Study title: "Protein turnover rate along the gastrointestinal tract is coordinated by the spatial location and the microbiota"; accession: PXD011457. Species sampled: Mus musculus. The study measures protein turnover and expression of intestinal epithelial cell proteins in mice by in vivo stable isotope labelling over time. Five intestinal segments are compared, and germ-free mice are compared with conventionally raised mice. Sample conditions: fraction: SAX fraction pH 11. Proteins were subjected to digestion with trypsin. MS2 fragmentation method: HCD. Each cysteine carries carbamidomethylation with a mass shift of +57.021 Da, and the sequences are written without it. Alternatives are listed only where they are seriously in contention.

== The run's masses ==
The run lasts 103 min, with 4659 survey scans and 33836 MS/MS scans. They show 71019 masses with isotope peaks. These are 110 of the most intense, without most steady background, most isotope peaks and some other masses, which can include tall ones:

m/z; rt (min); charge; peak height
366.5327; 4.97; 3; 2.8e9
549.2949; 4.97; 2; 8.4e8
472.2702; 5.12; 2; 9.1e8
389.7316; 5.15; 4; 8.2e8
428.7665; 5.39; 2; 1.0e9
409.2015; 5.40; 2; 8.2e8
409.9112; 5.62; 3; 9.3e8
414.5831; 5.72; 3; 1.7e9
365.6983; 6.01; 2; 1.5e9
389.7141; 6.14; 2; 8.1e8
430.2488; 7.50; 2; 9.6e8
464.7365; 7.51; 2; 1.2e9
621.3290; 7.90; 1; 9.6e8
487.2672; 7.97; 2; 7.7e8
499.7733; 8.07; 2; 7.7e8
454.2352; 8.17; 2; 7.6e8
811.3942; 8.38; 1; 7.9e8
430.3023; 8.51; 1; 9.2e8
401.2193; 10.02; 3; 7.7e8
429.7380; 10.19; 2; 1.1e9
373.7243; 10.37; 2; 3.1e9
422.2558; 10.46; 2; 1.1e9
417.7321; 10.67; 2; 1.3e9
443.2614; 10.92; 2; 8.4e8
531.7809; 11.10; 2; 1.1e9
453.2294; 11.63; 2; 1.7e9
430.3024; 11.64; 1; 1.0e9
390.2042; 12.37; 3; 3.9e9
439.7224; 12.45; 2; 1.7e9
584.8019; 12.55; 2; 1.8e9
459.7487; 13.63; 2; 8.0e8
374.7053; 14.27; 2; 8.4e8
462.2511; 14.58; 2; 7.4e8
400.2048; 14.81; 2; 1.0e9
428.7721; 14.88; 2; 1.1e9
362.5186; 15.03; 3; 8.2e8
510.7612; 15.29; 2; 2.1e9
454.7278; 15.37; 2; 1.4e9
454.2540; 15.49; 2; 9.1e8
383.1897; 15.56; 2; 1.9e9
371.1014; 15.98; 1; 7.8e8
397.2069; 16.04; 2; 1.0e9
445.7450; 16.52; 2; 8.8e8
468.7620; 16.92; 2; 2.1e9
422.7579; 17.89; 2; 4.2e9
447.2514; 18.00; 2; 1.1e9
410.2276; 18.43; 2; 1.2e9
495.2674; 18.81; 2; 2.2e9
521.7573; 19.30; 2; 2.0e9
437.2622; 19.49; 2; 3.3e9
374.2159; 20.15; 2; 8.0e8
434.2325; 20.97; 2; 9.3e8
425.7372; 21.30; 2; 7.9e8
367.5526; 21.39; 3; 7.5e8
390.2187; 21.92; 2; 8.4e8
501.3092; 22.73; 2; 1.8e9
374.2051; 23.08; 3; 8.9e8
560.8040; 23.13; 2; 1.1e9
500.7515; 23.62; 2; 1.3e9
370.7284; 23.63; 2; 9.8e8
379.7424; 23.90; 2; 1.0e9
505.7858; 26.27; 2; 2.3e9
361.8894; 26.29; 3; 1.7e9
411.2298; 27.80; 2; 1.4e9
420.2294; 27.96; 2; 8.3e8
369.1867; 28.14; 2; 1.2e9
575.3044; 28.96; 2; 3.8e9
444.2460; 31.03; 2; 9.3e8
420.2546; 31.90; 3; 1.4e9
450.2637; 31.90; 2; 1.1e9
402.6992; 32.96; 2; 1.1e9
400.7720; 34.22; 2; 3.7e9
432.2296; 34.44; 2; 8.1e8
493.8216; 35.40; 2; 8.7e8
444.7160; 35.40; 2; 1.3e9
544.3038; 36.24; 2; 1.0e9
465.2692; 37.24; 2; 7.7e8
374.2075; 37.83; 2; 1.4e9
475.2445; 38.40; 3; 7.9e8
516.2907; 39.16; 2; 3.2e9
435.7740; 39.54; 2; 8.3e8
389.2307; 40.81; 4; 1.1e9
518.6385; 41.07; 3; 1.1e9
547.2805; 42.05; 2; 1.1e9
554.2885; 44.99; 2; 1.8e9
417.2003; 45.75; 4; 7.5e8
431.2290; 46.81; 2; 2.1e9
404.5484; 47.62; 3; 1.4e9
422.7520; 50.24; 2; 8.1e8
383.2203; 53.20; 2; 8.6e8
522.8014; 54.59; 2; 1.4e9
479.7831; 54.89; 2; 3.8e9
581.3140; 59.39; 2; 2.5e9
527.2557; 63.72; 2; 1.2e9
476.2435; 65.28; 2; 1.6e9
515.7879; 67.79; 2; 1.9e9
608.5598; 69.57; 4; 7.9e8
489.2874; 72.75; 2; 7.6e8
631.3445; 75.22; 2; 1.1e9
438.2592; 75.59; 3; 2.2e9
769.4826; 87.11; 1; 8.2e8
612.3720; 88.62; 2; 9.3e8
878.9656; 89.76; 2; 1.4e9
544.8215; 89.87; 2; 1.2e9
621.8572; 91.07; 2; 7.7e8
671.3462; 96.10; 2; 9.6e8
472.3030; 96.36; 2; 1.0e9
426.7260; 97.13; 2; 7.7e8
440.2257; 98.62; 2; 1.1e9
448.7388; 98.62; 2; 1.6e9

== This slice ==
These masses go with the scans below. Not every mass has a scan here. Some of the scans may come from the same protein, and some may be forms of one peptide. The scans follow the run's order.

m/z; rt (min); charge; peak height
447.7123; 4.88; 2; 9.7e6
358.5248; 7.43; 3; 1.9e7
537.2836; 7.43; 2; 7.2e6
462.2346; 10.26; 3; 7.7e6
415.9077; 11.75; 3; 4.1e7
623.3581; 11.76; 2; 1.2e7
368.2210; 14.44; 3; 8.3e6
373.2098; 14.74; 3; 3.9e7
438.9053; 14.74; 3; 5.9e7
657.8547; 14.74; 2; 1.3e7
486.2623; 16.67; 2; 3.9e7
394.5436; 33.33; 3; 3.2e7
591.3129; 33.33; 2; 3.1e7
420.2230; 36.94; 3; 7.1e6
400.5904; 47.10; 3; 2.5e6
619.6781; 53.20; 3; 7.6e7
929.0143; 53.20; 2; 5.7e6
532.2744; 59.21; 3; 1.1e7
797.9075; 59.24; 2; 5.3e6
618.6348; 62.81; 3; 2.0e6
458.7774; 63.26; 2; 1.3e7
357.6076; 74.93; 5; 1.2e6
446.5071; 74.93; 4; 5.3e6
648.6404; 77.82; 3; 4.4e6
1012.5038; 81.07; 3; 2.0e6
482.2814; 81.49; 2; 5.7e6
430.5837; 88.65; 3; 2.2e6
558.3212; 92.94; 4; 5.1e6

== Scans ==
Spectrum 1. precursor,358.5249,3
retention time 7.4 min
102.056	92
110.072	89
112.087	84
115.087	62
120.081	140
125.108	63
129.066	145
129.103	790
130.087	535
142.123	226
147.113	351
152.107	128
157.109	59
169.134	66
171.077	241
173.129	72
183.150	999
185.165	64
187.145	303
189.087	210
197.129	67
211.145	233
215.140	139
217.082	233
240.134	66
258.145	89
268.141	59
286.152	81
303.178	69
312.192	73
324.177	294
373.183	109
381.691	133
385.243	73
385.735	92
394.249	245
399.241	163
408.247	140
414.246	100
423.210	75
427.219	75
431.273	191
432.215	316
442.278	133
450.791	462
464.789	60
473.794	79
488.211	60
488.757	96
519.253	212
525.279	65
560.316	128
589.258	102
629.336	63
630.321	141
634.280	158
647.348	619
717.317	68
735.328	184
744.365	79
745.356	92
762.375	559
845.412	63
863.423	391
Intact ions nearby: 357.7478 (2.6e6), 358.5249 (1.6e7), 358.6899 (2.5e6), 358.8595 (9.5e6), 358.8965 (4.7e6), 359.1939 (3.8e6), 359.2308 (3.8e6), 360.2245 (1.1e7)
Fragment assignments: [(147.113, "y1 +K"), (431.273, "y3 +RQ"), (560.316, "y4 +E"), (647.348, "y5 +S"), (324.177, "y5^2"), (762.375, "y6 +D"), (381.691, "y6^2"), (863.423, "y7 +T"), (432.215, "y7^2"), (488.757, "y8^2 +L"), (211.145, "b2 +PL"), (312.192, "b3 +T"), (427.219, "b4 +D"), (129.103, "y1-H2O"), (130.087, "y1-NH3"), (258.145, "y2-NH3"), (414.246, "y3-NH3"), (629.336, "y5-H2O"), (630.321, "y5-NH3"), (744.365, "y6-H2O"), (745.356, "y6-NH3"), (845.412, "y7-H2O"), (423.210, "y7-H2O^2"), (183.150, "a2"), (187.145, "internal-LT-CO"), (189.087, "internal-TD-CO"), (197.129, "internal-LT-H2O"), (215.140, "internal-LT"), (217.082, "internal-TD"), (268.141, "internal-ER-H2O"), (286.152, "internal-ER"), (373.183, "internal-SER"), (488.211, "internal-DSER"), (102.056, "immonium E"), (112.087, "immonium R-NH3")]
Candidate sequences: {"PLTDSERQK": 0.99}

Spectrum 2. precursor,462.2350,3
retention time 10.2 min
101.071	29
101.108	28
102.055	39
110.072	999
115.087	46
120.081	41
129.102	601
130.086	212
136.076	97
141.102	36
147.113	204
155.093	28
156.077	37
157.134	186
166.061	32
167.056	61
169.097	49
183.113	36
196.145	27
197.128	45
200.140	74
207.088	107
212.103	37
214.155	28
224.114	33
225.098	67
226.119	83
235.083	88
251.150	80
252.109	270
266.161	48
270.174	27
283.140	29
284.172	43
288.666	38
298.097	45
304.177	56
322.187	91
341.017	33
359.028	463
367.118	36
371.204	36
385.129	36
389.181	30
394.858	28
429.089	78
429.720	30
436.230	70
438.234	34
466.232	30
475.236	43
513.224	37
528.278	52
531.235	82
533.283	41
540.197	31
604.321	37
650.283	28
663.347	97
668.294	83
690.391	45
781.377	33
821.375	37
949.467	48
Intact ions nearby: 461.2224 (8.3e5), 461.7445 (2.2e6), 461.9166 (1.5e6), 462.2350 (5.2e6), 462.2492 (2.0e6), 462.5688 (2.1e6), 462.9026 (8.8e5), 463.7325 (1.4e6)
Fragment assignments: [(147.113, "y1 +K"), (284.172, "y2 +H"), (371.204, "y3 +S"), (531.235, "y4 +C"), (668.294, "y5 +H"), (781.377, "y6 +L"), (949.467, "y8 +PA"), (475.236, "y8^2"), (322.187, "b3 +ALH"), (436.230, "b4 +N"), (533.283, "b5 +P"), (604.321, "b6 +A"), (129.102, "y1-H2O"), (130.086, "y1-NH3"), (266.161, "y2-H2O"), (513.224, "y4-H2O"), (650.283, "y5-H2O"), (466.232, "y8-H2O^2"), (304.177, "b3-H2O"), (157.134, "a2"), (141.102, "internal-PA-CO"), (169.097, "internal-PA"), (207.088, "internal-SH-H2O"), (212.103, "internal-NP"), (224.114, "internal-HN-CO"), (225.098, "internal-SH"), (251.150, "internal-LH"), (252.109, "internal-HN"), (283.140, "internal-NPA"), (298.097, "internal-HC"), (367.118, "internal-HCS-H2O"), (385.129, "internal-HCS"), (101.108, "immonium K"), (110.072, "immonium H")]
Candidate sequences: {"ALHNPALHCSHK": 0.99}

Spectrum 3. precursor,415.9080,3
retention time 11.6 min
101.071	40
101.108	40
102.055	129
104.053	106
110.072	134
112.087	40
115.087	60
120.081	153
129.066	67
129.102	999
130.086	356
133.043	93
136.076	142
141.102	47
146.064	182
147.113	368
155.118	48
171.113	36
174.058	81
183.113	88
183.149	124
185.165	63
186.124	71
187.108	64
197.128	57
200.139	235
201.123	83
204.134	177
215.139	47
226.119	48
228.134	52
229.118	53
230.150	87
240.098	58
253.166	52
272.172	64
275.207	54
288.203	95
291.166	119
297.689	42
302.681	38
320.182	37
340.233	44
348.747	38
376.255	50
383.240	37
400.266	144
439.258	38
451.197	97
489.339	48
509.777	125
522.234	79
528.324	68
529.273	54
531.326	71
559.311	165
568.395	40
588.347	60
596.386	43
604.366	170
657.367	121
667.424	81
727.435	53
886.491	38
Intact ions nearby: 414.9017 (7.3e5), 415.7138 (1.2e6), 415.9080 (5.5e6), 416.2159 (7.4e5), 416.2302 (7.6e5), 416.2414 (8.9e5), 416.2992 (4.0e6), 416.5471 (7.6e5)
Fragment assignments: [(147.113, "y1 +K"), (204.134, "y2 +G"), (291.166, "y3 +S"), (451.197, "y4 +C"), (522.234, "y5 +A"), (509.777, "y9^2"), (559.311, "y10^2 +V"), (129.102, "y1-H2O"), (130.086, "y1-NH3"), (186.124, "y2-H2O"), (187.108, "y2-NH3"), (297.689, "b5-NH3^2"), (101.108, "a1"), (112.087, "immonium R-NH3"), (133.043, "immonium C(cam)")]
Candidate sequences: {"KVIRNIACSGK": 0.99}

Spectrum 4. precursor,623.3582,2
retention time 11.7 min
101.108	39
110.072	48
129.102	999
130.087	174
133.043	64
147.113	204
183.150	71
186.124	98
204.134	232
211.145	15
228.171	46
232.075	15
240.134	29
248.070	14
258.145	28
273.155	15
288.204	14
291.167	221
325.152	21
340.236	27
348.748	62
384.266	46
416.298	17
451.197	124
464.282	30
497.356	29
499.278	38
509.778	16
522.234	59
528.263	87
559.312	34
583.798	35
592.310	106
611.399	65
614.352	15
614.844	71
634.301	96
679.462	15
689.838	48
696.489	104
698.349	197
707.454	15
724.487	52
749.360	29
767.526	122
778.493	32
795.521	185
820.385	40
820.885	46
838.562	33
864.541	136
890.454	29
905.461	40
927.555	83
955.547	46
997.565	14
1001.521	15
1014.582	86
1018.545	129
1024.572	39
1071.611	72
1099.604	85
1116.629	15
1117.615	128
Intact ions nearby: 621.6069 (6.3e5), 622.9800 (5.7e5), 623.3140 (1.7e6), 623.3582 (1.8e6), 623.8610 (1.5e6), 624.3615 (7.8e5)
Same neutral mass as scan 3, at another charge and at about the same time. The peaks in common include scan 3's y1, y2, y3, y4, y5, y9^2 and y10^2.
Fragment assignments: [(147.113, "y1 +K"), (204.134, "y2 +G"), (291.167, "y3 +S"), (451.197, "y4 +C"), (522.234, "y5 +A"), (749.360, "y7 +NI"), (905.461, "y8 +R"), (1018.545, "y9 +I"), (509.778, "y9^2"), (1117.615, "y10 +V"), (559.312, "y10^2"), (228.171, "b2 +KV"), (497.356, "b4 +IR"), (611.399, "b5 +N"), (724.487, "b6 +I"), (795.521, "b7 +A"), (955.547, "b8 +C"), (1099.604, "b10 +SG"), (129.102, "y1-H2O"), (130.087, "y1-NH3"), (186.124, "y2-H2O"), (273.155, "y3-H2O"), (1001.521, "y9-NH3"), (211.145, "b2-NH3"), (707.454, "b6-NH3"), (778.493, "b7-NH3"), (1024.572, "b9-H2O"), (101.108, "a1"), (696.489, "a6"), (767.526, "a7"), (927.555, "a8"), (1071.611, "a10"), (614.352, "p-H2O^2"), (614.844, "p-NH3^2"), (232.075, "internal-AC"), (248.070, "internal-CS"), (133.043, "immonium C(cam)")]
Candidate sequences: {"KVIRNIACSGK": 0.99}

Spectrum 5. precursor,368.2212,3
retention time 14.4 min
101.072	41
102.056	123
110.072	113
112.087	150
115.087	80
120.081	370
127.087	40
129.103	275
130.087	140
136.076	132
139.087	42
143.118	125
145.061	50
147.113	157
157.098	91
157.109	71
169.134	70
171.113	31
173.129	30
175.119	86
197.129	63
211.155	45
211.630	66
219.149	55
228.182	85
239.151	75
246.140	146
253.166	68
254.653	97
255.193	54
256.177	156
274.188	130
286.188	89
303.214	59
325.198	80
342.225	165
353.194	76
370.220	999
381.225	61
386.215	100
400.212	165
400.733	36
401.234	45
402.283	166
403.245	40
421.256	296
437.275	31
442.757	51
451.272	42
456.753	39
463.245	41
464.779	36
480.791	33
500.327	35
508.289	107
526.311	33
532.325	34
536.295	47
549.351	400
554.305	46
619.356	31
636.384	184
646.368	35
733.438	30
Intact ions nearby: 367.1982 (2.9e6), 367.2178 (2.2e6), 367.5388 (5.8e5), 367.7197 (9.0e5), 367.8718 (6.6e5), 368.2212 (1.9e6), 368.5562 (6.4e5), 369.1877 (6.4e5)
Fragment assignments: [(147.113, "y1 +K"), (303.214, "y2 +R"), (402.283, "y3 +V"), (549.351, "y4 +F"), (636.384, "y5 +S"), (733.438, "y6 +P"), (256.177, "b2 +RV"), (370.220, "b3 +N"), (554.305, "b5 +PS"), (129.103, "y1-H2O"), (130.087, "y1-NH3"), (286.188, "y2-NH3"), (532.325, "y4-NH3"), (619.356, "y5-NH3"), (239.151, "b2-NH3"), (353.194, "b3-NH3"), (536.295, "b5-H2O"), (228.182, "a2"), (342.225, "a3"), (526.311, "a5"), (403.245, "internal-FVR"), (112.087, "immonium R-NH3"), (120.081, "immonium F")]
Candidate sequences: {"RVNPSFVRK": 0.99}

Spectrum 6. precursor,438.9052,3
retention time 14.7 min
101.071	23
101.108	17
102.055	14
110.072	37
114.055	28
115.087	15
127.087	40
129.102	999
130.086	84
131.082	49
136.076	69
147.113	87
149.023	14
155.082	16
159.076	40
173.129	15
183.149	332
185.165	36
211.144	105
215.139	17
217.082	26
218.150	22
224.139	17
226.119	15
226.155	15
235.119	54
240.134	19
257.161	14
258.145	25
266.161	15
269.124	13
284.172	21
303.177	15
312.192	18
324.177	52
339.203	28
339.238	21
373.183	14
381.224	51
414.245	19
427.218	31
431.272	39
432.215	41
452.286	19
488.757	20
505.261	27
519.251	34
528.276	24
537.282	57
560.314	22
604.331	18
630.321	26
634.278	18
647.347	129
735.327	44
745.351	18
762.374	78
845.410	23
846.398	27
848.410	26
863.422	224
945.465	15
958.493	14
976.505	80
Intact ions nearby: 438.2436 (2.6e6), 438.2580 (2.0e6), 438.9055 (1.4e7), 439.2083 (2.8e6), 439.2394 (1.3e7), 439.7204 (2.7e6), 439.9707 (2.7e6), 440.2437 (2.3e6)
Compared with scan 1, the neutral mass is about 241.14 Da heavier. Shared peaks include that scan's y3, y4, y5, y5^2, y6, y7, y7^2 and y8^2. Shifted by that mass: scan 1's b2 to 452.286 (b4 here).
Fragment assignments: [(147.113, "y1 +K"), (431.272, "y3 +RQ"), (560.314, "y4 +E"), (647.347, "y5 +S"), (324.177, "y5^2"), (762.374, "y6 +D"), (863.422, "y7 +T"), (432.215, "y7^2"), (976.505, "y8 +L"), (488.757, "y8^2"), (537.282, "y9^2 +P"), (114.055, "b1 +(ac)-A"), (339.203, "b3 +KP"), (452.286, "b4 +L"), (129.102, "y1-H2O"), (130.086, "y1-NH3"), (257.161, "y2-H2O"), (258.145, "y2-NH3"), (414.245, "y3-NH3"), (630.321, "y5-NH3"), (745.351, "y6-NH3"), (845.410, "y7-H2O"), (846.398, "y7-NH3"), (958.493, "y8-H2O"), (528.276, "y9-H2O^2"), (224.139, "b2-H2O"), (312.192, "internal-PLT"), (339.238, "internal-KPL"), (373.183, "internal-SER"), (427.218, "internal-PLTD"), (101.071, "immonium Q"), (101.108, "immonium K"), (102.055, "immonium E")]
Candidate sequences: {"(ac)-AKPLTDSERQK": 0.99}

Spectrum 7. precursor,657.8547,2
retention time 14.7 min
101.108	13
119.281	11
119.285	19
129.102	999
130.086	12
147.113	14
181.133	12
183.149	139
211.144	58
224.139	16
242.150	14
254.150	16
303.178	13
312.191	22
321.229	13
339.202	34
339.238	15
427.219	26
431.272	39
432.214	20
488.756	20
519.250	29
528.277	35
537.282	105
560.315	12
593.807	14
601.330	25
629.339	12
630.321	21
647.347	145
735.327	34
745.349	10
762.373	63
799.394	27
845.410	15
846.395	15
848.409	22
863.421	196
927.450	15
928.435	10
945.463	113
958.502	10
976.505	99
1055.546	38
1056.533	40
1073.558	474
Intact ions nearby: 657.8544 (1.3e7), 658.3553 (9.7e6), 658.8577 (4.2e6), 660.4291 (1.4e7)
Same neutral mass as scan 6, at another charge and at about the same time. Shared peaks include that scan's y4, y5, y6, y7, y7^2, y8, y8^2 and y9^2.
Fragment assignments: [(147.113, "y1 +K"), (431.272, "y3 +RQ"), (560.315, "y4 +E"), (647.347, "y5 +S"), (762.373, "y6 +D"), (863.421, "y7 +T"), (432.214, "y7^2"), (976.505, "y8 +L"), (488.756, "y8^2"), (1073.558, "y9 +P"), (537.282, "y9^2"), (601.330, "y10^2 +K"), (242.150, "b2 +(ac)-AK"), (339.202, "b3 +P"), (129.102, "y1-H2O"), (130.086, "y1-NH3"), (629.339, "y5-H2O"), (630.321, "y5-NH3"), (745.349, "y6-NH3"), (845.410, "y7-H2O"), (846.395, "y7-NH3"), (958.502, "y8-H2O"), (1055.546, "y9-H2O"), (1056.533, "y9-NH3"), (528.277, "y9-H2O^2"), (224.139, "b2-H2O"), (183.149, "internal-PL-CO"), (211.144, "internal-PL"), (312.191, "internal-PLT"), (339.238, "internal-KPL"), (427.219, "internal-PLTD"), (101.108, "immonium K")]
Candidate sequences: {"(ac)-AKPLTDSERQK": 0.99}

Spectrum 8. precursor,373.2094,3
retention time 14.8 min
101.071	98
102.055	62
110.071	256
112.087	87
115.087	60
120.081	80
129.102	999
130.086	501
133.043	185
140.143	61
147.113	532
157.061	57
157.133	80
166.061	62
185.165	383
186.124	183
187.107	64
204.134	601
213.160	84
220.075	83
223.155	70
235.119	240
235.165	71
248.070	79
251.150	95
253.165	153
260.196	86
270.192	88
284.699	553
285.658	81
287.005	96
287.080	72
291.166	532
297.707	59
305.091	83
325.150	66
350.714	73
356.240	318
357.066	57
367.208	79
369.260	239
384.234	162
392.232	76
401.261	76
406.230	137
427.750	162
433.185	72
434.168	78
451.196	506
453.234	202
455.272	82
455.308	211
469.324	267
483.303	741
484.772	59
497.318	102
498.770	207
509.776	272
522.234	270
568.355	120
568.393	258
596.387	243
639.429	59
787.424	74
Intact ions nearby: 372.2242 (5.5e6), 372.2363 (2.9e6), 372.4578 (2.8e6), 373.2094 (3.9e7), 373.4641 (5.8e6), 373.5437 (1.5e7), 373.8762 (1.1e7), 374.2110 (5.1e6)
Against scan 4, this peptide measures about 128.10 Da lighter. Shared peaks include scan 4's y1, y2, y3, y4, y5 and y9^2. Shifted by that mass: scan 4's b4 to 369.260 (b3 here), b5 to 483.303 (b4 here), b6 to 596.387 (b5 here).
Fragment assignments: [(147.113, "y1 +K"), (204.134, "y2 +G"), (291.166, "y3 +S"), (451.196, "y4 +C"), (522.234, "y5 +A"), (453.234, "y8^2 +RNI"), (509.776, "y9^2 +I"), (213.160, "b2 +VI"), (369.260, "b3 +R"), (483.303, "b4 +N"), (596.387, "b5 +I"), (129.102, "y1-H2O"), (130.086, "y1-NH3"), (186.124, "y2-H2O"), (187.107, "y2-NH3"), (433.185, "y4-H2O"), (434.168, "y4-NH3"), (185.165, "a2"), (455.308, "a4"), (568.393, "a5"), (367.208, "p-H2O^3"), (220.075, "internal-CS-CO"), (248.070, "internal-CS"), (270.192, "internal-IR"), (287.080, "internal-CSG-H2O"), (305.091, "internal-CSG"), (384.234, "internal-IRN"), (455.272, "internal-RNIA"), (497.318, "internal-IRNI"), (112.087, "immonium R-NH3"), (133.043, "immonium C(cam)")]
Candidate sequences: {"VIRNIACSGK": 0.99}

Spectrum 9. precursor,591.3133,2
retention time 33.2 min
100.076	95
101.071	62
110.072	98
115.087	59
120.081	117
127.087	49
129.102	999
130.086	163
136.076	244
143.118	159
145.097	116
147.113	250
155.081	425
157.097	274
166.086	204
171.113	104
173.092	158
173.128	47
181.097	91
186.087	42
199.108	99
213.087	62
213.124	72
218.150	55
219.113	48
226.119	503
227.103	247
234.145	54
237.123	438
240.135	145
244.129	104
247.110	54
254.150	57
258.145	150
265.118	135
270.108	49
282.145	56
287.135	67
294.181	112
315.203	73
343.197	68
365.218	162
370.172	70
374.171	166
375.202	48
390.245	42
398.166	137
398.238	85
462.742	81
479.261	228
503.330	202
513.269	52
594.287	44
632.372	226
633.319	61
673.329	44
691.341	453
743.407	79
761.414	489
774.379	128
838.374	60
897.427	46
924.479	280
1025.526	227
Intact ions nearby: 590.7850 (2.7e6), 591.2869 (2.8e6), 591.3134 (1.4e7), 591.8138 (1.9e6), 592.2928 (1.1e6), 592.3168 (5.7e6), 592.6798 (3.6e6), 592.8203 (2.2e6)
Fragment assignments: [(147.113, "y1 +K"), (234.145, "y2 +S"), (390.245, "y3 +R"), (503.330, "y4 +L"), (632.372, "y5 +E"), (761.414, "y6 +E"), (924.479, "y7 +Y"), (462.742, "y7^2"), (1025.526, "y8 +T"), (513.269, "y8^2"), (157.097, "b2 +GV"), (258.145, "b3 +T"), (130.086, "y1-NH3"), (743.407, "y6-H2O"), (240.135, "b3-H2O"), (129.102, "a2"), (237.123, "internal-TY-CO"), (265.118, "internal-TY"), (136.076, "immonium Y")]
Candidate sequences: {"GVTYEELRSK": 0.99}

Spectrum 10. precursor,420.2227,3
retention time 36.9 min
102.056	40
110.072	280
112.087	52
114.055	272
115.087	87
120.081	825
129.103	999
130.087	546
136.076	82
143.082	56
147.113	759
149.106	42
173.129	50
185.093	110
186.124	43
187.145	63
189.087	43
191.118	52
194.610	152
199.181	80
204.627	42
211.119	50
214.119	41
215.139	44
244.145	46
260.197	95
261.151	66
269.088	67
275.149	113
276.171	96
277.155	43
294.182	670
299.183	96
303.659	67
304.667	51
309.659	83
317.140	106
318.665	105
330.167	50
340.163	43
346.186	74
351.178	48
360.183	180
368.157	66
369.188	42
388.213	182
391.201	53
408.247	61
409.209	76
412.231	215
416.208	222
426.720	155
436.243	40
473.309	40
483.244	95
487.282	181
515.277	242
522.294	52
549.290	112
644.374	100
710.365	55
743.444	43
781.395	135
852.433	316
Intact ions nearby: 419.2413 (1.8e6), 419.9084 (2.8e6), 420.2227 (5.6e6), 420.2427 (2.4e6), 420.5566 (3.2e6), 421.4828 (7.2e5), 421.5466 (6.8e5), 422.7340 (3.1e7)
Fragment assignments: [(147.113, "y1 +K"), (294.182, "y2 +F"), (409.209, "y3 +D"), (522.294, "y4 +L"), (114.055, "b1 +(ac)-A"), (185.093, "b2 +A"), (412.231, "b4 +AR"), (549.290, "b5 +H"), (275.149, "b5^2"), (318.665, "b6^2 +S"), (369.188, "b7^2 +T"), (483.244, "b9^2 +LD"), (129.103, "y1-H2O"), (130.087, "y1-NH3"), (276.171, "y2-H2O"), (277.155, "y2-NH3"), (391.201, "y3-H2O"), (303.659, "y5-NH3^2"), (309.659, "b6-H2O^2"), (360.183, "b7-H2O^2"), (115.087, "internal-AA-CO"), (143.082, "internal-AA"), (187.145, "internal-TL-CO"), (189.087, "internal-ST"), (215.139, "internal-TL"), (299.183, "internal-AAR"), (330.167, "internal-TLD"), (436.243, "internal-AARH"), (110.072, "immonium H"), (112.087, "immonium R-NH3"), (120.081, "immonium F")]
Candidate sequences: {"(ac)-AAARHSTLDFK": 0.99}

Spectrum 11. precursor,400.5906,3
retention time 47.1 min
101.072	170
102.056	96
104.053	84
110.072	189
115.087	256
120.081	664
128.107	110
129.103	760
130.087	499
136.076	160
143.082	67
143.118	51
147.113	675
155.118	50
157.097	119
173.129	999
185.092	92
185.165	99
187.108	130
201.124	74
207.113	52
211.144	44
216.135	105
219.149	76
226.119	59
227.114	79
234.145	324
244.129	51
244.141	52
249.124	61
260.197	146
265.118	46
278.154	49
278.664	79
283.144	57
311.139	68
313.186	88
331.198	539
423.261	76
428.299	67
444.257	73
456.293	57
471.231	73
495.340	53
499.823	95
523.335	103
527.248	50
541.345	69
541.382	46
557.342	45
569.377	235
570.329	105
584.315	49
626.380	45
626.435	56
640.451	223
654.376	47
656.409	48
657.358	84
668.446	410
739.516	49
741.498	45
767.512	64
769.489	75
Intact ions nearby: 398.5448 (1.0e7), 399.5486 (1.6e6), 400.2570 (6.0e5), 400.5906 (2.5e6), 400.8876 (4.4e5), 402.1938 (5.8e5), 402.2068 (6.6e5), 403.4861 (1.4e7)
Fragment assignments: [(147.113, "y1 +K"), (234.145, "y2 +S"), (331.198, "y3 +P"), (499.823, "y9^2"), (201.124, "b2 +TV"), (444.257, "b4 +SR"), (557.342, "b5 +I"), (656.409, "b6 +V"), (769.489, "b7 +L"), (129.103, "y1-H2O"), (130.087, "y1-NH3"), (216.135, "y2-H2O"), (313.186, "y3-H2O"), (157.097, "y3-H2O^2"), (173.129, "a2"), (741.498, "a7"), (456.293, "internal-VSRI")]
Candidate sequences: {"TVSRIVLVPSK isolated at M+1": 0.99}

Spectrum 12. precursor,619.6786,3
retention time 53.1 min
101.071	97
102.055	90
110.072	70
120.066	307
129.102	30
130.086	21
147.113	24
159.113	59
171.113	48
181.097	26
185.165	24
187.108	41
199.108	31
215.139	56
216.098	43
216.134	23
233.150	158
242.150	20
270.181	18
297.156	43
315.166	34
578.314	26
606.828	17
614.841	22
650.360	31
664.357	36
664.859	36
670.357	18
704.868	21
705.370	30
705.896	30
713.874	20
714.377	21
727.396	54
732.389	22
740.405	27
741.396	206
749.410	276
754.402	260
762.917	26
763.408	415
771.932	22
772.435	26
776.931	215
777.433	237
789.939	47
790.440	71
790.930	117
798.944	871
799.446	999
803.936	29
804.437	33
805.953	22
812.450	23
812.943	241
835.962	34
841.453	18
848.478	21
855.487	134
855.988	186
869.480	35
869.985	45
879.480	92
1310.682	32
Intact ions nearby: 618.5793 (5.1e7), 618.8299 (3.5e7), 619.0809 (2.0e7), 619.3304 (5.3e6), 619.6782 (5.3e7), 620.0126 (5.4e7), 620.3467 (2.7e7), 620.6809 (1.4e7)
Fragment assignments: [(120.066, "y1 +T"), (233.150, "y2 +I"), (771.932, "y14^2"), (835.962, "y15^2 +Q"), (879.480, "y16^2 +S"), (187.108, "b2 +VS"), (315.166, "b3 +Q"), (841.453, "b7"), (578.314, "b10^2 +TGR"), (664.357, "b12^2 +TA"), (763.408, "b14^2 +PT"), (812.943, "b15^2 +V"), (869.480, "b16^2 +I"), (102.055, "y1-H2O"), (215.139, "y2-H2O"), (297.156, "b3-H2O"), (1310.682, "b12-NH3"), (754.402, "b14-H2O^2"), (803.936, "b15-H2O^2"), (159.113, "a2"), (101.071, "immonium Q"), (664.859, "b12^2 13C"), (772.435, "y14^2 13C"), (804.437, "b15-H2O^2 13C"), (869.985, "b16^2 13C")]
Candidate sequences: {"VSQLQERTGRTAPTVIT": 0.99}

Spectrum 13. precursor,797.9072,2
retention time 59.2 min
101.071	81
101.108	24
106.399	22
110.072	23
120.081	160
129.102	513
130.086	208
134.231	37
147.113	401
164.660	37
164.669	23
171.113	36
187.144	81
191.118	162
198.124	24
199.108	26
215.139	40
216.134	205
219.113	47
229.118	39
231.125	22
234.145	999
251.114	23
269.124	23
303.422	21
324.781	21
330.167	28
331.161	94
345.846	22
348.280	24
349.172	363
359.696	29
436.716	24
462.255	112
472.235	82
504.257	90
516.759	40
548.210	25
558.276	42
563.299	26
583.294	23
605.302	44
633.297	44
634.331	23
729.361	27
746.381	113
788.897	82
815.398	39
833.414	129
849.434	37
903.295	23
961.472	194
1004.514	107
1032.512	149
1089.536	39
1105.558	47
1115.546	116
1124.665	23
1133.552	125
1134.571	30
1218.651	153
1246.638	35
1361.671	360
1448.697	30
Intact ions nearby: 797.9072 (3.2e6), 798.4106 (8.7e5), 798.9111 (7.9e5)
Fragment assignments: [(147.113, "y1 +K"), (234.145, "y2 +S"), (349.172, "y3 +D"), (462.255, "y4 +I"), (563.299, "y5 +T"), (849.434, "y8 +SQA"), (219.113, "b2 +AF"), (504.257, "b4 +ER"), (633.297, "b5 +E"), (746.381, "b6 +L"), (833.414, "b7 +S"), (961.472, "b8 +Q"), (1032.512, "b9 +A"), (516.759, "b9^2"), (1133.552, "b10 +T"), (1246.638, "b11 +I"), (1361.671, "b12 +D"), (1448.697, "b13 +S"), (129.102, "y1-H2O"), (130.086, "y1-NH3"), (216.134, "y2-H2O"), (331.161, "y3-H2O"), (729.361, "b6-NH3"), (815.398, "b7-H2O"), (472.235, "b8-H2O^2"), (1115.546, "b10-H2O"), (558.276, "b10-H2O^2"), (191.118, "a2"), (605.302, "a5"), (1004.514, "a9"), (1105.558, "a10"), (1218.651, "a11"), (788.897, "p-H2O^2"), (187.144, "internal-TI-CO"), (215.139, "internal-TI"), (229.118, "internal-ID"), (330.167, "internal-ELS"), (101.071, "immonium Q"), (101.108, "immonium K"), (120.081, "immonium F")]
Candidate sequences: {"AFERELSQATIDSK": 0.99}

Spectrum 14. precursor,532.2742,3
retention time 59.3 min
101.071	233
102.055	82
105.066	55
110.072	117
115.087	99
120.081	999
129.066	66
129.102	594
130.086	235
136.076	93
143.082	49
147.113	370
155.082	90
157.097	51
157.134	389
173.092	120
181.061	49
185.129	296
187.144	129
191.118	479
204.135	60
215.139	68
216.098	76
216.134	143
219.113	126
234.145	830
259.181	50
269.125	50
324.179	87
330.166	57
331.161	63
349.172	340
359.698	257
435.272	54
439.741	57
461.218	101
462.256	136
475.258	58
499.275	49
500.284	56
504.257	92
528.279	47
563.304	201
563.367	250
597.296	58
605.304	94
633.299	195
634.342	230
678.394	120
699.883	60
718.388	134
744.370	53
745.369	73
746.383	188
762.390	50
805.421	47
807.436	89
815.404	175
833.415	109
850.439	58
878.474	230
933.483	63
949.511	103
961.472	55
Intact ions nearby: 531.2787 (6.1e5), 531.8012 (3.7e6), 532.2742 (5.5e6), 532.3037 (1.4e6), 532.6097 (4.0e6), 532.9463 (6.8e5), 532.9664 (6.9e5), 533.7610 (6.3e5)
Same neutral mass as scan 13, in a different charge state and at about the same time. Recurring here: scan 13's b6, b7, b8, y1, y2, y3, y4 and y5.
Fragment assignments: [(147.113, "y1 +K"), (234.145, "y2 +S"), (349.172, "y3 +D"), (462.256, "y4 +I"), (563.304, "y5 +T"), (634.342, "y6 +A"), (219.113, "b2 +AF"), (504.257, "b4 +ER"), (633.299, "b5 +E"), (746.383, "b6 +L"), (833.415, "b7 +S"), (961.472, "b8 +Q"), (129.102, "y1-H2O"), (130.086, "y1-NH3"), (216.134, "y2-H2O"), (331.161, "y3-H2O"), (745.369, "y7-NH3"), (815.404, "b7-H2O"), (191.118, "a2"), (605.304, "a5"), (718.388, "a6"), (805.421, "a7"), (933.483, "a8"), (155.082, "internal-AT-H2O"), (173.092, "internal-AT"), (187.144, "internal-TI-CO"), (215.139, "internal-TI"), (216.098, "internal-SQ"), (330.166, "internal-ELS"), (528.279, "internal-EREL"), (101.071, "immonium Q"), (102.055, "immonium E"), (120.081, "immonium F")]
Candidate sequences: {"AFERELSQATIDSK": 0.99}
Probable second peptide in the scan: LAAEDFRLK (2+), giving b2 185.129, y4 563.367, y5 678.394, y6 807.436, y7 878.474, y8 949.511

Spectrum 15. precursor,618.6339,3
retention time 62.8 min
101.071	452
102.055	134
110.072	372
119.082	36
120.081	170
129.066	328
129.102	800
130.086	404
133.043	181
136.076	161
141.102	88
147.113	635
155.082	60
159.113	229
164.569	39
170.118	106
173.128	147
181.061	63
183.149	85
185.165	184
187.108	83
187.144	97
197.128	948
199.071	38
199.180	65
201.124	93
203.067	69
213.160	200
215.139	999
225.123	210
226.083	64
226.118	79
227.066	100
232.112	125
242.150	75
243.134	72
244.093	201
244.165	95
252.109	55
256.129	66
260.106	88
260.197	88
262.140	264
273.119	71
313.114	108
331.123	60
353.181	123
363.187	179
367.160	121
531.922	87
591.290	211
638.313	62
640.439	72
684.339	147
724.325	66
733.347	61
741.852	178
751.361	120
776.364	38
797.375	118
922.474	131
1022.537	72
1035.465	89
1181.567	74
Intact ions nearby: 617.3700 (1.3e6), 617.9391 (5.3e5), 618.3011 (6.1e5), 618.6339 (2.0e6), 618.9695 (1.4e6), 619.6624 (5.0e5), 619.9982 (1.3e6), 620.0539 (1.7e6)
Fragment assignments: [(147.113, "y1 +K"), (262.140, "y2 +D"), (363.187, "y3 +T"), (638.313, "y5 +FQ"), (922.474, "y7 +QR"), (1181.567, "y9 +CV"), (591.290, "y9^2"), (684.339, "y11^2 +SV"), (741.852, "y12^2 +D"), (243.134, "b2 +EI"), (129.102, "y1-H2O"), (130.086, "y1-NH3"), (733.347, "y12-NH3^2"), (797.375, "y13-NH3^2"), (225.123, "b2-H2O"), (353.181, "b3-H2O"), (102.055, "a1"), (215.139, "a2"), (313.114, "internal-QDS-H2O"), (331.123, "internal-QDS"), (101.071, "immonium Q"), (120.081, "immonium F"), (133.043, "immonium C(cam)")]
Candidate sequences: {"EIQDSVCVQRFQTDK isolated at M+1": 0.99}

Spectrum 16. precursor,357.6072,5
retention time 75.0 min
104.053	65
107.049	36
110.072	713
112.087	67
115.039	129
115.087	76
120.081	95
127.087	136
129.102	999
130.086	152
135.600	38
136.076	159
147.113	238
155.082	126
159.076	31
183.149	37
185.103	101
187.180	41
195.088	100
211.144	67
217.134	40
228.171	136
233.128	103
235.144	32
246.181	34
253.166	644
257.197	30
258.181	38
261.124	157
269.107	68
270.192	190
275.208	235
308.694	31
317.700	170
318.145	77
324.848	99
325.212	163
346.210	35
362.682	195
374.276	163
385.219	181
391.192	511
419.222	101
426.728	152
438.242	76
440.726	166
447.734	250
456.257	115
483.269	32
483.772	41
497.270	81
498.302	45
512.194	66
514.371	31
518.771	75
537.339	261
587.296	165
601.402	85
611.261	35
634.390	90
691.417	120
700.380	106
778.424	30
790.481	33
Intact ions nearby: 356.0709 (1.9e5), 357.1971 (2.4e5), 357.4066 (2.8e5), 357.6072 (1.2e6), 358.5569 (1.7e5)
Fragment assignments: [(147.113, "y1 +K"), (275.208, "y2 +K"), (374.276, "y3 +V"), (537.339, "y4 +Y"), (634.390, "y5 +P"), (317.700, "y5^2"), (691.417, "y6 +G"), (346.210, "y6^2"), (790.481, "y7 +V"), (270.192, "b2 +IR"), (135.600, "b2^2"), (498.302, "b4 +ID"), (700.380, "b6 +AM"), (419.222, "b7^2 +H"), (447.734, "b8^2 +G"), (497.270, "b9^2 +V"), (129.102, "y1-H2O"), (130.086, "y1-NH3"), (257.197, "y2-H2O"), (258.181, "y2-NH3"), (253.166, "b2-NH3"), (127.087, "b2-NH3^2"), (155.082, "internal-GP"), (195.088, "internal-HG"), (228.171, "internal-VK"), (233.128, "internal-PY-CO"), (261.124, "internal-PY"), (269.107, "internal-MH"), (318.145, "internal-GPY"), (385.219, "internal-RID"), (456.257, "internal-RIDA"), (104.053, "immonium M"), (110.072, "immonium H"), (112.087, "immonium R-NH3"), (136.076, "immonium Y")]
Candidate sequences: {"IRIDAMHGVVGPYVKK isolated at M+1": 0.99}

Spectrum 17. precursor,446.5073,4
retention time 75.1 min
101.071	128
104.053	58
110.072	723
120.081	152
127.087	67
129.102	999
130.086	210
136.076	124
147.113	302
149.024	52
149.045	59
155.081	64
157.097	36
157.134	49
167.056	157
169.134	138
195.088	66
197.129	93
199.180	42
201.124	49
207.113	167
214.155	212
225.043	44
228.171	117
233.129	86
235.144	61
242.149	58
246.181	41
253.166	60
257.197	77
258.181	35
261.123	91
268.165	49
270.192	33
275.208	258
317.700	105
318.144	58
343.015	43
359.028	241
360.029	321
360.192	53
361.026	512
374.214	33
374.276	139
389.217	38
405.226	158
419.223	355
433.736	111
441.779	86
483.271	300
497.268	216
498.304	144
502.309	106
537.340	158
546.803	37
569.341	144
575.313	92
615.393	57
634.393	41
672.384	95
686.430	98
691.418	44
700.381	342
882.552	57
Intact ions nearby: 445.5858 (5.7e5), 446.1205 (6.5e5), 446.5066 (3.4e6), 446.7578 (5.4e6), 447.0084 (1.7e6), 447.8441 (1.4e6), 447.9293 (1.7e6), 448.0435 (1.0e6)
Fragment assignments: [(147.113, "y1 +K"), (275.208, "y2 +K"), (374.276, "y3 +V"), (537.340, "y4 +Y"), (634.393, "y5 +P"), (317.700, "y5^2"), (691.418, "y6 +G"), (270.192, "b2 +IR"), (498.304, "b4 +ID"), (569.341, "b5 +A"), (700.381, "b6 +M"), (419.223, "b7^2 +H"), (497.268, "b9^2 +GV"), (546.803, "b10^2 +V"), (575.313, "b11^2 +G"), (129.102, "y1-H2O"), (130.086, "y1-NH3"), (257.197, "y2-H2O"), (258.181, "y2-NH3"), (253.166, "b2-NH3"), (127.087, "b2-NH3^2"), (672.384, "a6"), (155.081, "internal-GP"), (157.097, "internal-GV"), (195.088, "internal-HG"), (228.171, "internal-VK"), (233.129, "internal-PY-CO"), (261.123, "internal-PY"), (318.144, "internal-GPY"), (360.192, "internal-PYV"), (104.053, "immonium M"), (110.072, "immonium H"), (136.076, "immonium Y")]
Candidate sequences: {"IRIDAMHGVVGPYVKK": 0.99}

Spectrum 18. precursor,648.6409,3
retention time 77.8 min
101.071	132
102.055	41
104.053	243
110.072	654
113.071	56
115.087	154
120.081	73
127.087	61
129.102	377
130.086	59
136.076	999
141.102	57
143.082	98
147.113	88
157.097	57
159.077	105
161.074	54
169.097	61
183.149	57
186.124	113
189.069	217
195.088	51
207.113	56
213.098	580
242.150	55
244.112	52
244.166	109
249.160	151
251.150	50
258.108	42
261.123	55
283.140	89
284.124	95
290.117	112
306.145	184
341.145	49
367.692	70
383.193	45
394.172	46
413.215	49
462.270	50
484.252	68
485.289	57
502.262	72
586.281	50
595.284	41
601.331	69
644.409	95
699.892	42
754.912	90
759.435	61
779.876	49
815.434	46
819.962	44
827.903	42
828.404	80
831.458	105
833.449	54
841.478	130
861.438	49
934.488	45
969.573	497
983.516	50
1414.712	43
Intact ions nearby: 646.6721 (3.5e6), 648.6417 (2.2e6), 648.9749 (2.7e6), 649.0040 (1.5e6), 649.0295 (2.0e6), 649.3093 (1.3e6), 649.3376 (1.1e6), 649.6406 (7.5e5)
Fragment assignments: [(213.098, "y2 +HG"), (413.215, "y4 +SL"), (207.113, "y4^2"), (484.252, "y5 +A"), (827.903, "y15^2"), (189.069, "b2 +MG"), (290.117, "b3 +T"), (195.088, "y2-H2O"), (595.284, "y6-NH3"), (161.074, "a2"), (101.071, "immonium Q"), (102.055, "immonium E"), (104.053, "immonium M"), (110.072, "immonium H"), (828.404, "y15^2 13C")]
Candidate sequences: {"MGTPSCNRLSEVQASLHG": 0.90}
Probable second peptide in the scan: LGCRQFVTPADVVSGNPK (3+), giving y1 147.113, y2 244.166, y5 502.262, y6 601.331, b7 861.438, y10 983.516

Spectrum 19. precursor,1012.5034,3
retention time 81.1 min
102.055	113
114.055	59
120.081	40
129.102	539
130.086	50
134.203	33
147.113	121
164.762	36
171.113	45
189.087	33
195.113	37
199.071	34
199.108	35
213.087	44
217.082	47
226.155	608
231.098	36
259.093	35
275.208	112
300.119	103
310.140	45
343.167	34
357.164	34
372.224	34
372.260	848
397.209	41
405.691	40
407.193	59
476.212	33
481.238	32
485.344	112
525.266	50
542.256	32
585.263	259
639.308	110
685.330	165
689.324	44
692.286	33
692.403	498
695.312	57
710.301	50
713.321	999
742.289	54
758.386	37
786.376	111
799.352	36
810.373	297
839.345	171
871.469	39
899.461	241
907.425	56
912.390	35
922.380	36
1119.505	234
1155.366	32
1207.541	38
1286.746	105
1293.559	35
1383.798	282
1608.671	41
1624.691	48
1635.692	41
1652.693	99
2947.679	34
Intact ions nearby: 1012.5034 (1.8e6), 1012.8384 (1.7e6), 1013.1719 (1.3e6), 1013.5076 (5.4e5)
Fragment assignments: [(147.113, "y1 +K"), (275.208, "y2 +K"), (372.260, "y3 +P"), (485.344, "y4 +I"), (1286.746, "y11"), (1383.798, "y12 +P"), (692.403, "y12^2"), (114.055, "b1 +(ac)-A"), (300.119, "b3 +EG"), (585.263, "b5 +ER"), (713.321, "b6 +Q"), (357.164, "b6^2"), (810.373, "b7 +P"), (405.691, "b7^2"), (907.425, "b8 +P"), (1119.505, "b10 +PD"), (1293.559, "b12 +SS"), (1652.693, "b15 +EET"), (129.102, "y1-H2O"), (130.086, "y1-NH3"), (695.312, "b6-H2O"), (685.330, "a6"), (171.113, "internal-TP-CO"), (189.087, "internal-SE-CO"), (195.113, "internal-PP"), (199.071, "internal-SE-H2O"), (199.108, "internal-TP"), (213.087, "internal-PD"), (217.082, "internal-SE"), (226.155, "internal-PK"), (231.098, "internal-ET"), (259.093, "internal-EE"), (310.140, "internal-PPD"), (397.209, "internal-TPPT"), (407.193, "internal-PPPD"), (525.266, "internal-PPTTQ"), (542.256, "internal-PTTQN"), (639.308, "internal-PPTTQN"), (689.324, "internal-PTTQNF"), (102.055, "immonium E"), (120.081, "immonium F")]
Candidate sequences: {"(ac)-AEGERQPPPDSSEETPPTTQNFIIPKK": 0.99}

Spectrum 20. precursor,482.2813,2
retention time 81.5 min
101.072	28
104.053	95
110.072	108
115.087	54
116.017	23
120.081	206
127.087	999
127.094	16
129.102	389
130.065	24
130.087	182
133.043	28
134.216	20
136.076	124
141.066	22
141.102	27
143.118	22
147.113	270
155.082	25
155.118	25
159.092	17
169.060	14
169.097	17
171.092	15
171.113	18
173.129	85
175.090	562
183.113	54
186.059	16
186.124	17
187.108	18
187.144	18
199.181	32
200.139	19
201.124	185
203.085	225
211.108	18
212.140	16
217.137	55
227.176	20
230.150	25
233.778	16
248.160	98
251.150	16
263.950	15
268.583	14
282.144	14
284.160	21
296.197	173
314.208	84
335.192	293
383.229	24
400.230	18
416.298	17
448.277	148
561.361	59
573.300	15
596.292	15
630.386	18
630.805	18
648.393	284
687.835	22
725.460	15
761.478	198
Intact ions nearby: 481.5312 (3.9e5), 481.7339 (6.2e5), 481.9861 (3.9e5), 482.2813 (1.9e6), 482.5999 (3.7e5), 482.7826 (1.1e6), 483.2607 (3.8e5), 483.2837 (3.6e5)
Fragment assignments: [(147.113, "y1 +K"), (248.160, "y2 +T"), (335.192, "y3 +S"), (448.277, "y4 +I"), (561.361, "y5 +L"), (648.393, "y6 +S"), (761.478, "y7 +L"), (203.085, "b2 +AM"), (129.102, "y1-H2O"), (130.087, "y1-NH3"), (230.150, "y2-H2O"), (630.386, "y6-H2O"), (175.090, "a2"), (173.129, "internal-LS-CO"), (183.113, "internal-LS-H2O"), (199.181, "internal-LI-CO"), (201.124, "internal-LS"), (227.176, "internal-LI"), (296.197, "internal-LSL-H2O"), (314.208, "internal-LSL"), (104.053, "immonium M")]
Candidate sequences: {"AMLSLISTK": 0.99}

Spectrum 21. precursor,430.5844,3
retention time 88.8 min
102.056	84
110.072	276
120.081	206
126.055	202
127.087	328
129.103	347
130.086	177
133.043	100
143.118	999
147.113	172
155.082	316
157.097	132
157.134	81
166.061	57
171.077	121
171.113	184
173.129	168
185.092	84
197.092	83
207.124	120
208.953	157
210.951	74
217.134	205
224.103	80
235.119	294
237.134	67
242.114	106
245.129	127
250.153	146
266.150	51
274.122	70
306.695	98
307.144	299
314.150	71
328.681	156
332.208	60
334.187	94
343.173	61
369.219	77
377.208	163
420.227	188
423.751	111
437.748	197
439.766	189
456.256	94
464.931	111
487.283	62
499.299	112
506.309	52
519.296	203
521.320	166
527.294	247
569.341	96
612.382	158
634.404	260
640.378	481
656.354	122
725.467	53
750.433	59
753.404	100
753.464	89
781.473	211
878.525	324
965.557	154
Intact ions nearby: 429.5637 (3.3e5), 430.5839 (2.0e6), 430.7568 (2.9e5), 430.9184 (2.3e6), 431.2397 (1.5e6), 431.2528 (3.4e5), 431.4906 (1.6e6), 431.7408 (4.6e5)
Fragment assignments: [(147.113, "y1 +K"), (521.320, "y4 +ARF"), (634.404, "y5 +L"), (781.473, "y6 +F"), (878.525, "y7 +P"), (439.766, "y7^2"), (965.557, "y8 +S"), (171.113, "b2 +AV"), (129.103, "y1-H2O"), (130.086, "y1-NH3"), (217.134, "y3-NH3^2"), (143.118, "a2"), (224.103, "internal-GPS-H2O"), (242.114, "internal-GPS"), (120.081, "immonium F")]
Candidate sequences: {"AVGPSPFLARFK": 0.99}

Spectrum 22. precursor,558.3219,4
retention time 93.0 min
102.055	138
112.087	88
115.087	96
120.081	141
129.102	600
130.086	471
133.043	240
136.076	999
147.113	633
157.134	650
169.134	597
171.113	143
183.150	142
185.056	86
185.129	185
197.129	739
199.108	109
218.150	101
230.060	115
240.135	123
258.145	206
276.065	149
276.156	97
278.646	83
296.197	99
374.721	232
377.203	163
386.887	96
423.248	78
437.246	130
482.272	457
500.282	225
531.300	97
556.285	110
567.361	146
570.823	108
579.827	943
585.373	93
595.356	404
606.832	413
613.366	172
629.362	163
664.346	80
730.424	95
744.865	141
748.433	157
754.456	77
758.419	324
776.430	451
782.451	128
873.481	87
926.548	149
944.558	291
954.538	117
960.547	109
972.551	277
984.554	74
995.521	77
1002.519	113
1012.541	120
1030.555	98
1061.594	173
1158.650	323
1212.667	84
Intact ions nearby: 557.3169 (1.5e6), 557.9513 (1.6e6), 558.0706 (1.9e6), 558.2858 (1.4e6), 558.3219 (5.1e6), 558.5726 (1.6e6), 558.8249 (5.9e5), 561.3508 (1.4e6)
Fragment assignments: [(147.113, "y1 +K"), (276.156, "y2 +E"), (377.203, "y3 +T"), (960.547, "y8"), (1061.594, "y9 +T"), (531.300, "y9^2"), (1158.650, "y10 +P"), (579.827, "y10^2"), (386.887, "y10^3"), (629.362, "y11^2 +V"), (500.282, "b4"), (613.366, "b5 +L"), (776.430, "b6 +Y"), (873.481, "b7 +P"), (437.246, "b7^2"), (972.551, "b8 +V"), (129.102, "y1-H2O"), (130.086, "y1-NH3"), (258.145, "y2-H2O"), (570.823, "y10-H2O^2"), (482.272, "b4-H2O"), (595.356, "b5-H2O"), (758.419, "b6-H2O"), (954.538, "b8-H2O"), (102.055, "a1"), (585.373, "a5"), (748.433, "a6"), (944.558, "a8"), (169.134, "internal-PV-CO"), (171.113, "internal-PT-CO"), (197.129, "internal-PV"), (199.108, "internal-PT"), (296.197, "internal-PVV"), (556.285, "internal-PTNSR"), (112.087, "immonium R-NH3"), (136.076, "immonium Y")]
Candidate sequences: {"ETLRLYPVVPTNSRIITEK isolated at M+1": 0.99}

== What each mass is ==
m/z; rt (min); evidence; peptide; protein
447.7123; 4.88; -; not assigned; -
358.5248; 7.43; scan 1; PLTDSERQK; Pygb
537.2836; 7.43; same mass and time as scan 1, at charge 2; PLTDSERQK; Pygb
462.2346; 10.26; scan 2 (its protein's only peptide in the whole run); ALHNPALHCSHK; B3gnt6 (rests on one peptide)
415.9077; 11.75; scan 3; KVIRNIACSGK; Pygb
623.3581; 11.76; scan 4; KVIRNIACSGK; Pygb
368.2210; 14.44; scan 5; RVNPSFVRK; Myo5c
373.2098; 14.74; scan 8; VIRNIACSGK; Pygb
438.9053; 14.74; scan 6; (ac)-AKPLTDSERQK; Pygb
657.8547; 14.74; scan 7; (ac)-AKPLTDSERQK; Pygb
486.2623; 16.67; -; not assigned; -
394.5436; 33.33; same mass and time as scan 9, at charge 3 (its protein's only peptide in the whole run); GVTYEELRSK; Ociad1 (rests on one peptide)
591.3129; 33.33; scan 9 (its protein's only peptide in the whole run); GVTYEELRSK; Ociad1 (rests on one peptide)
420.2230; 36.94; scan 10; (ac)-AAARHSTLDFK; Sms
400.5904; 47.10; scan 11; TVSRIVLVPSK isolated at M+1; Cyp27a1
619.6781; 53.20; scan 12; VSQLQERTGRTAPTVIT; Pgm1
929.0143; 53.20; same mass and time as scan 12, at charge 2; VSQLQERTGRTAPTVIT; Pgm1
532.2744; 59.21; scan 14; AFERELSQATIDSK; Plaa
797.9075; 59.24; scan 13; AFERELSQATIDSK; Plaa
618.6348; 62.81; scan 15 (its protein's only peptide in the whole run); EIQDSVCVQRFQTDK isolated at M+1; Parp14 (rests on one peptide)
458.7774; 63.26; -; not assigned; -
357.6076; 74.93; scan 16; IRIDAMHGVVGPYVKK isolated at M+1; Pgm1
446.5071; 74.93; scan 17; IRIDAMHGVVGPYVKK; Pgm1
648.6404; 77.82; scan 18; MGTPSCNRLSEVQASLHG; Dnajb12
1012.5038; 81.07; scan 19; (ac)-AEGERQPPPDSSEETPPTTQNFIIPKK; Ptpa
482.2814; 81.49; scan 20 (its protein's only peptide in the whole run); AMLSLISTK; Ptprg (rests on one peptide)
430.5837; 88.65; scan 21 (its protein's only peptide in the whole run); AVGPSPFLARFK; Eepd1 (rests on one peptide)
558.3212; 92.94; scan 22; ETLRLYPVVPTNSRIITEK isolated at M+1; Cyp27a1

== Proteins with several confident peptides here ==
- Scans 1, 3, 4, 6, 7 and 8: 4 peptides of Glycogen phosphorylase, brain form (Pygb, Q8CI94). These scans cover residues 2-12 and 801-811 of its 843 residues.
- Scans 11 and 22: 2 peptides of Sterol 26-hydroxylase, mitochondrial (Cyp27a1, Q9DBG1). These scans cover residues 394-412 and 513-523 of its 533 residues.
- Scans 12, 16 and 17: 2 peptides of Phosphoglucomutase-1 (Pgm1, Q9D0F9). These scans cover residues 220-235 and 546-562 of its 562 residues.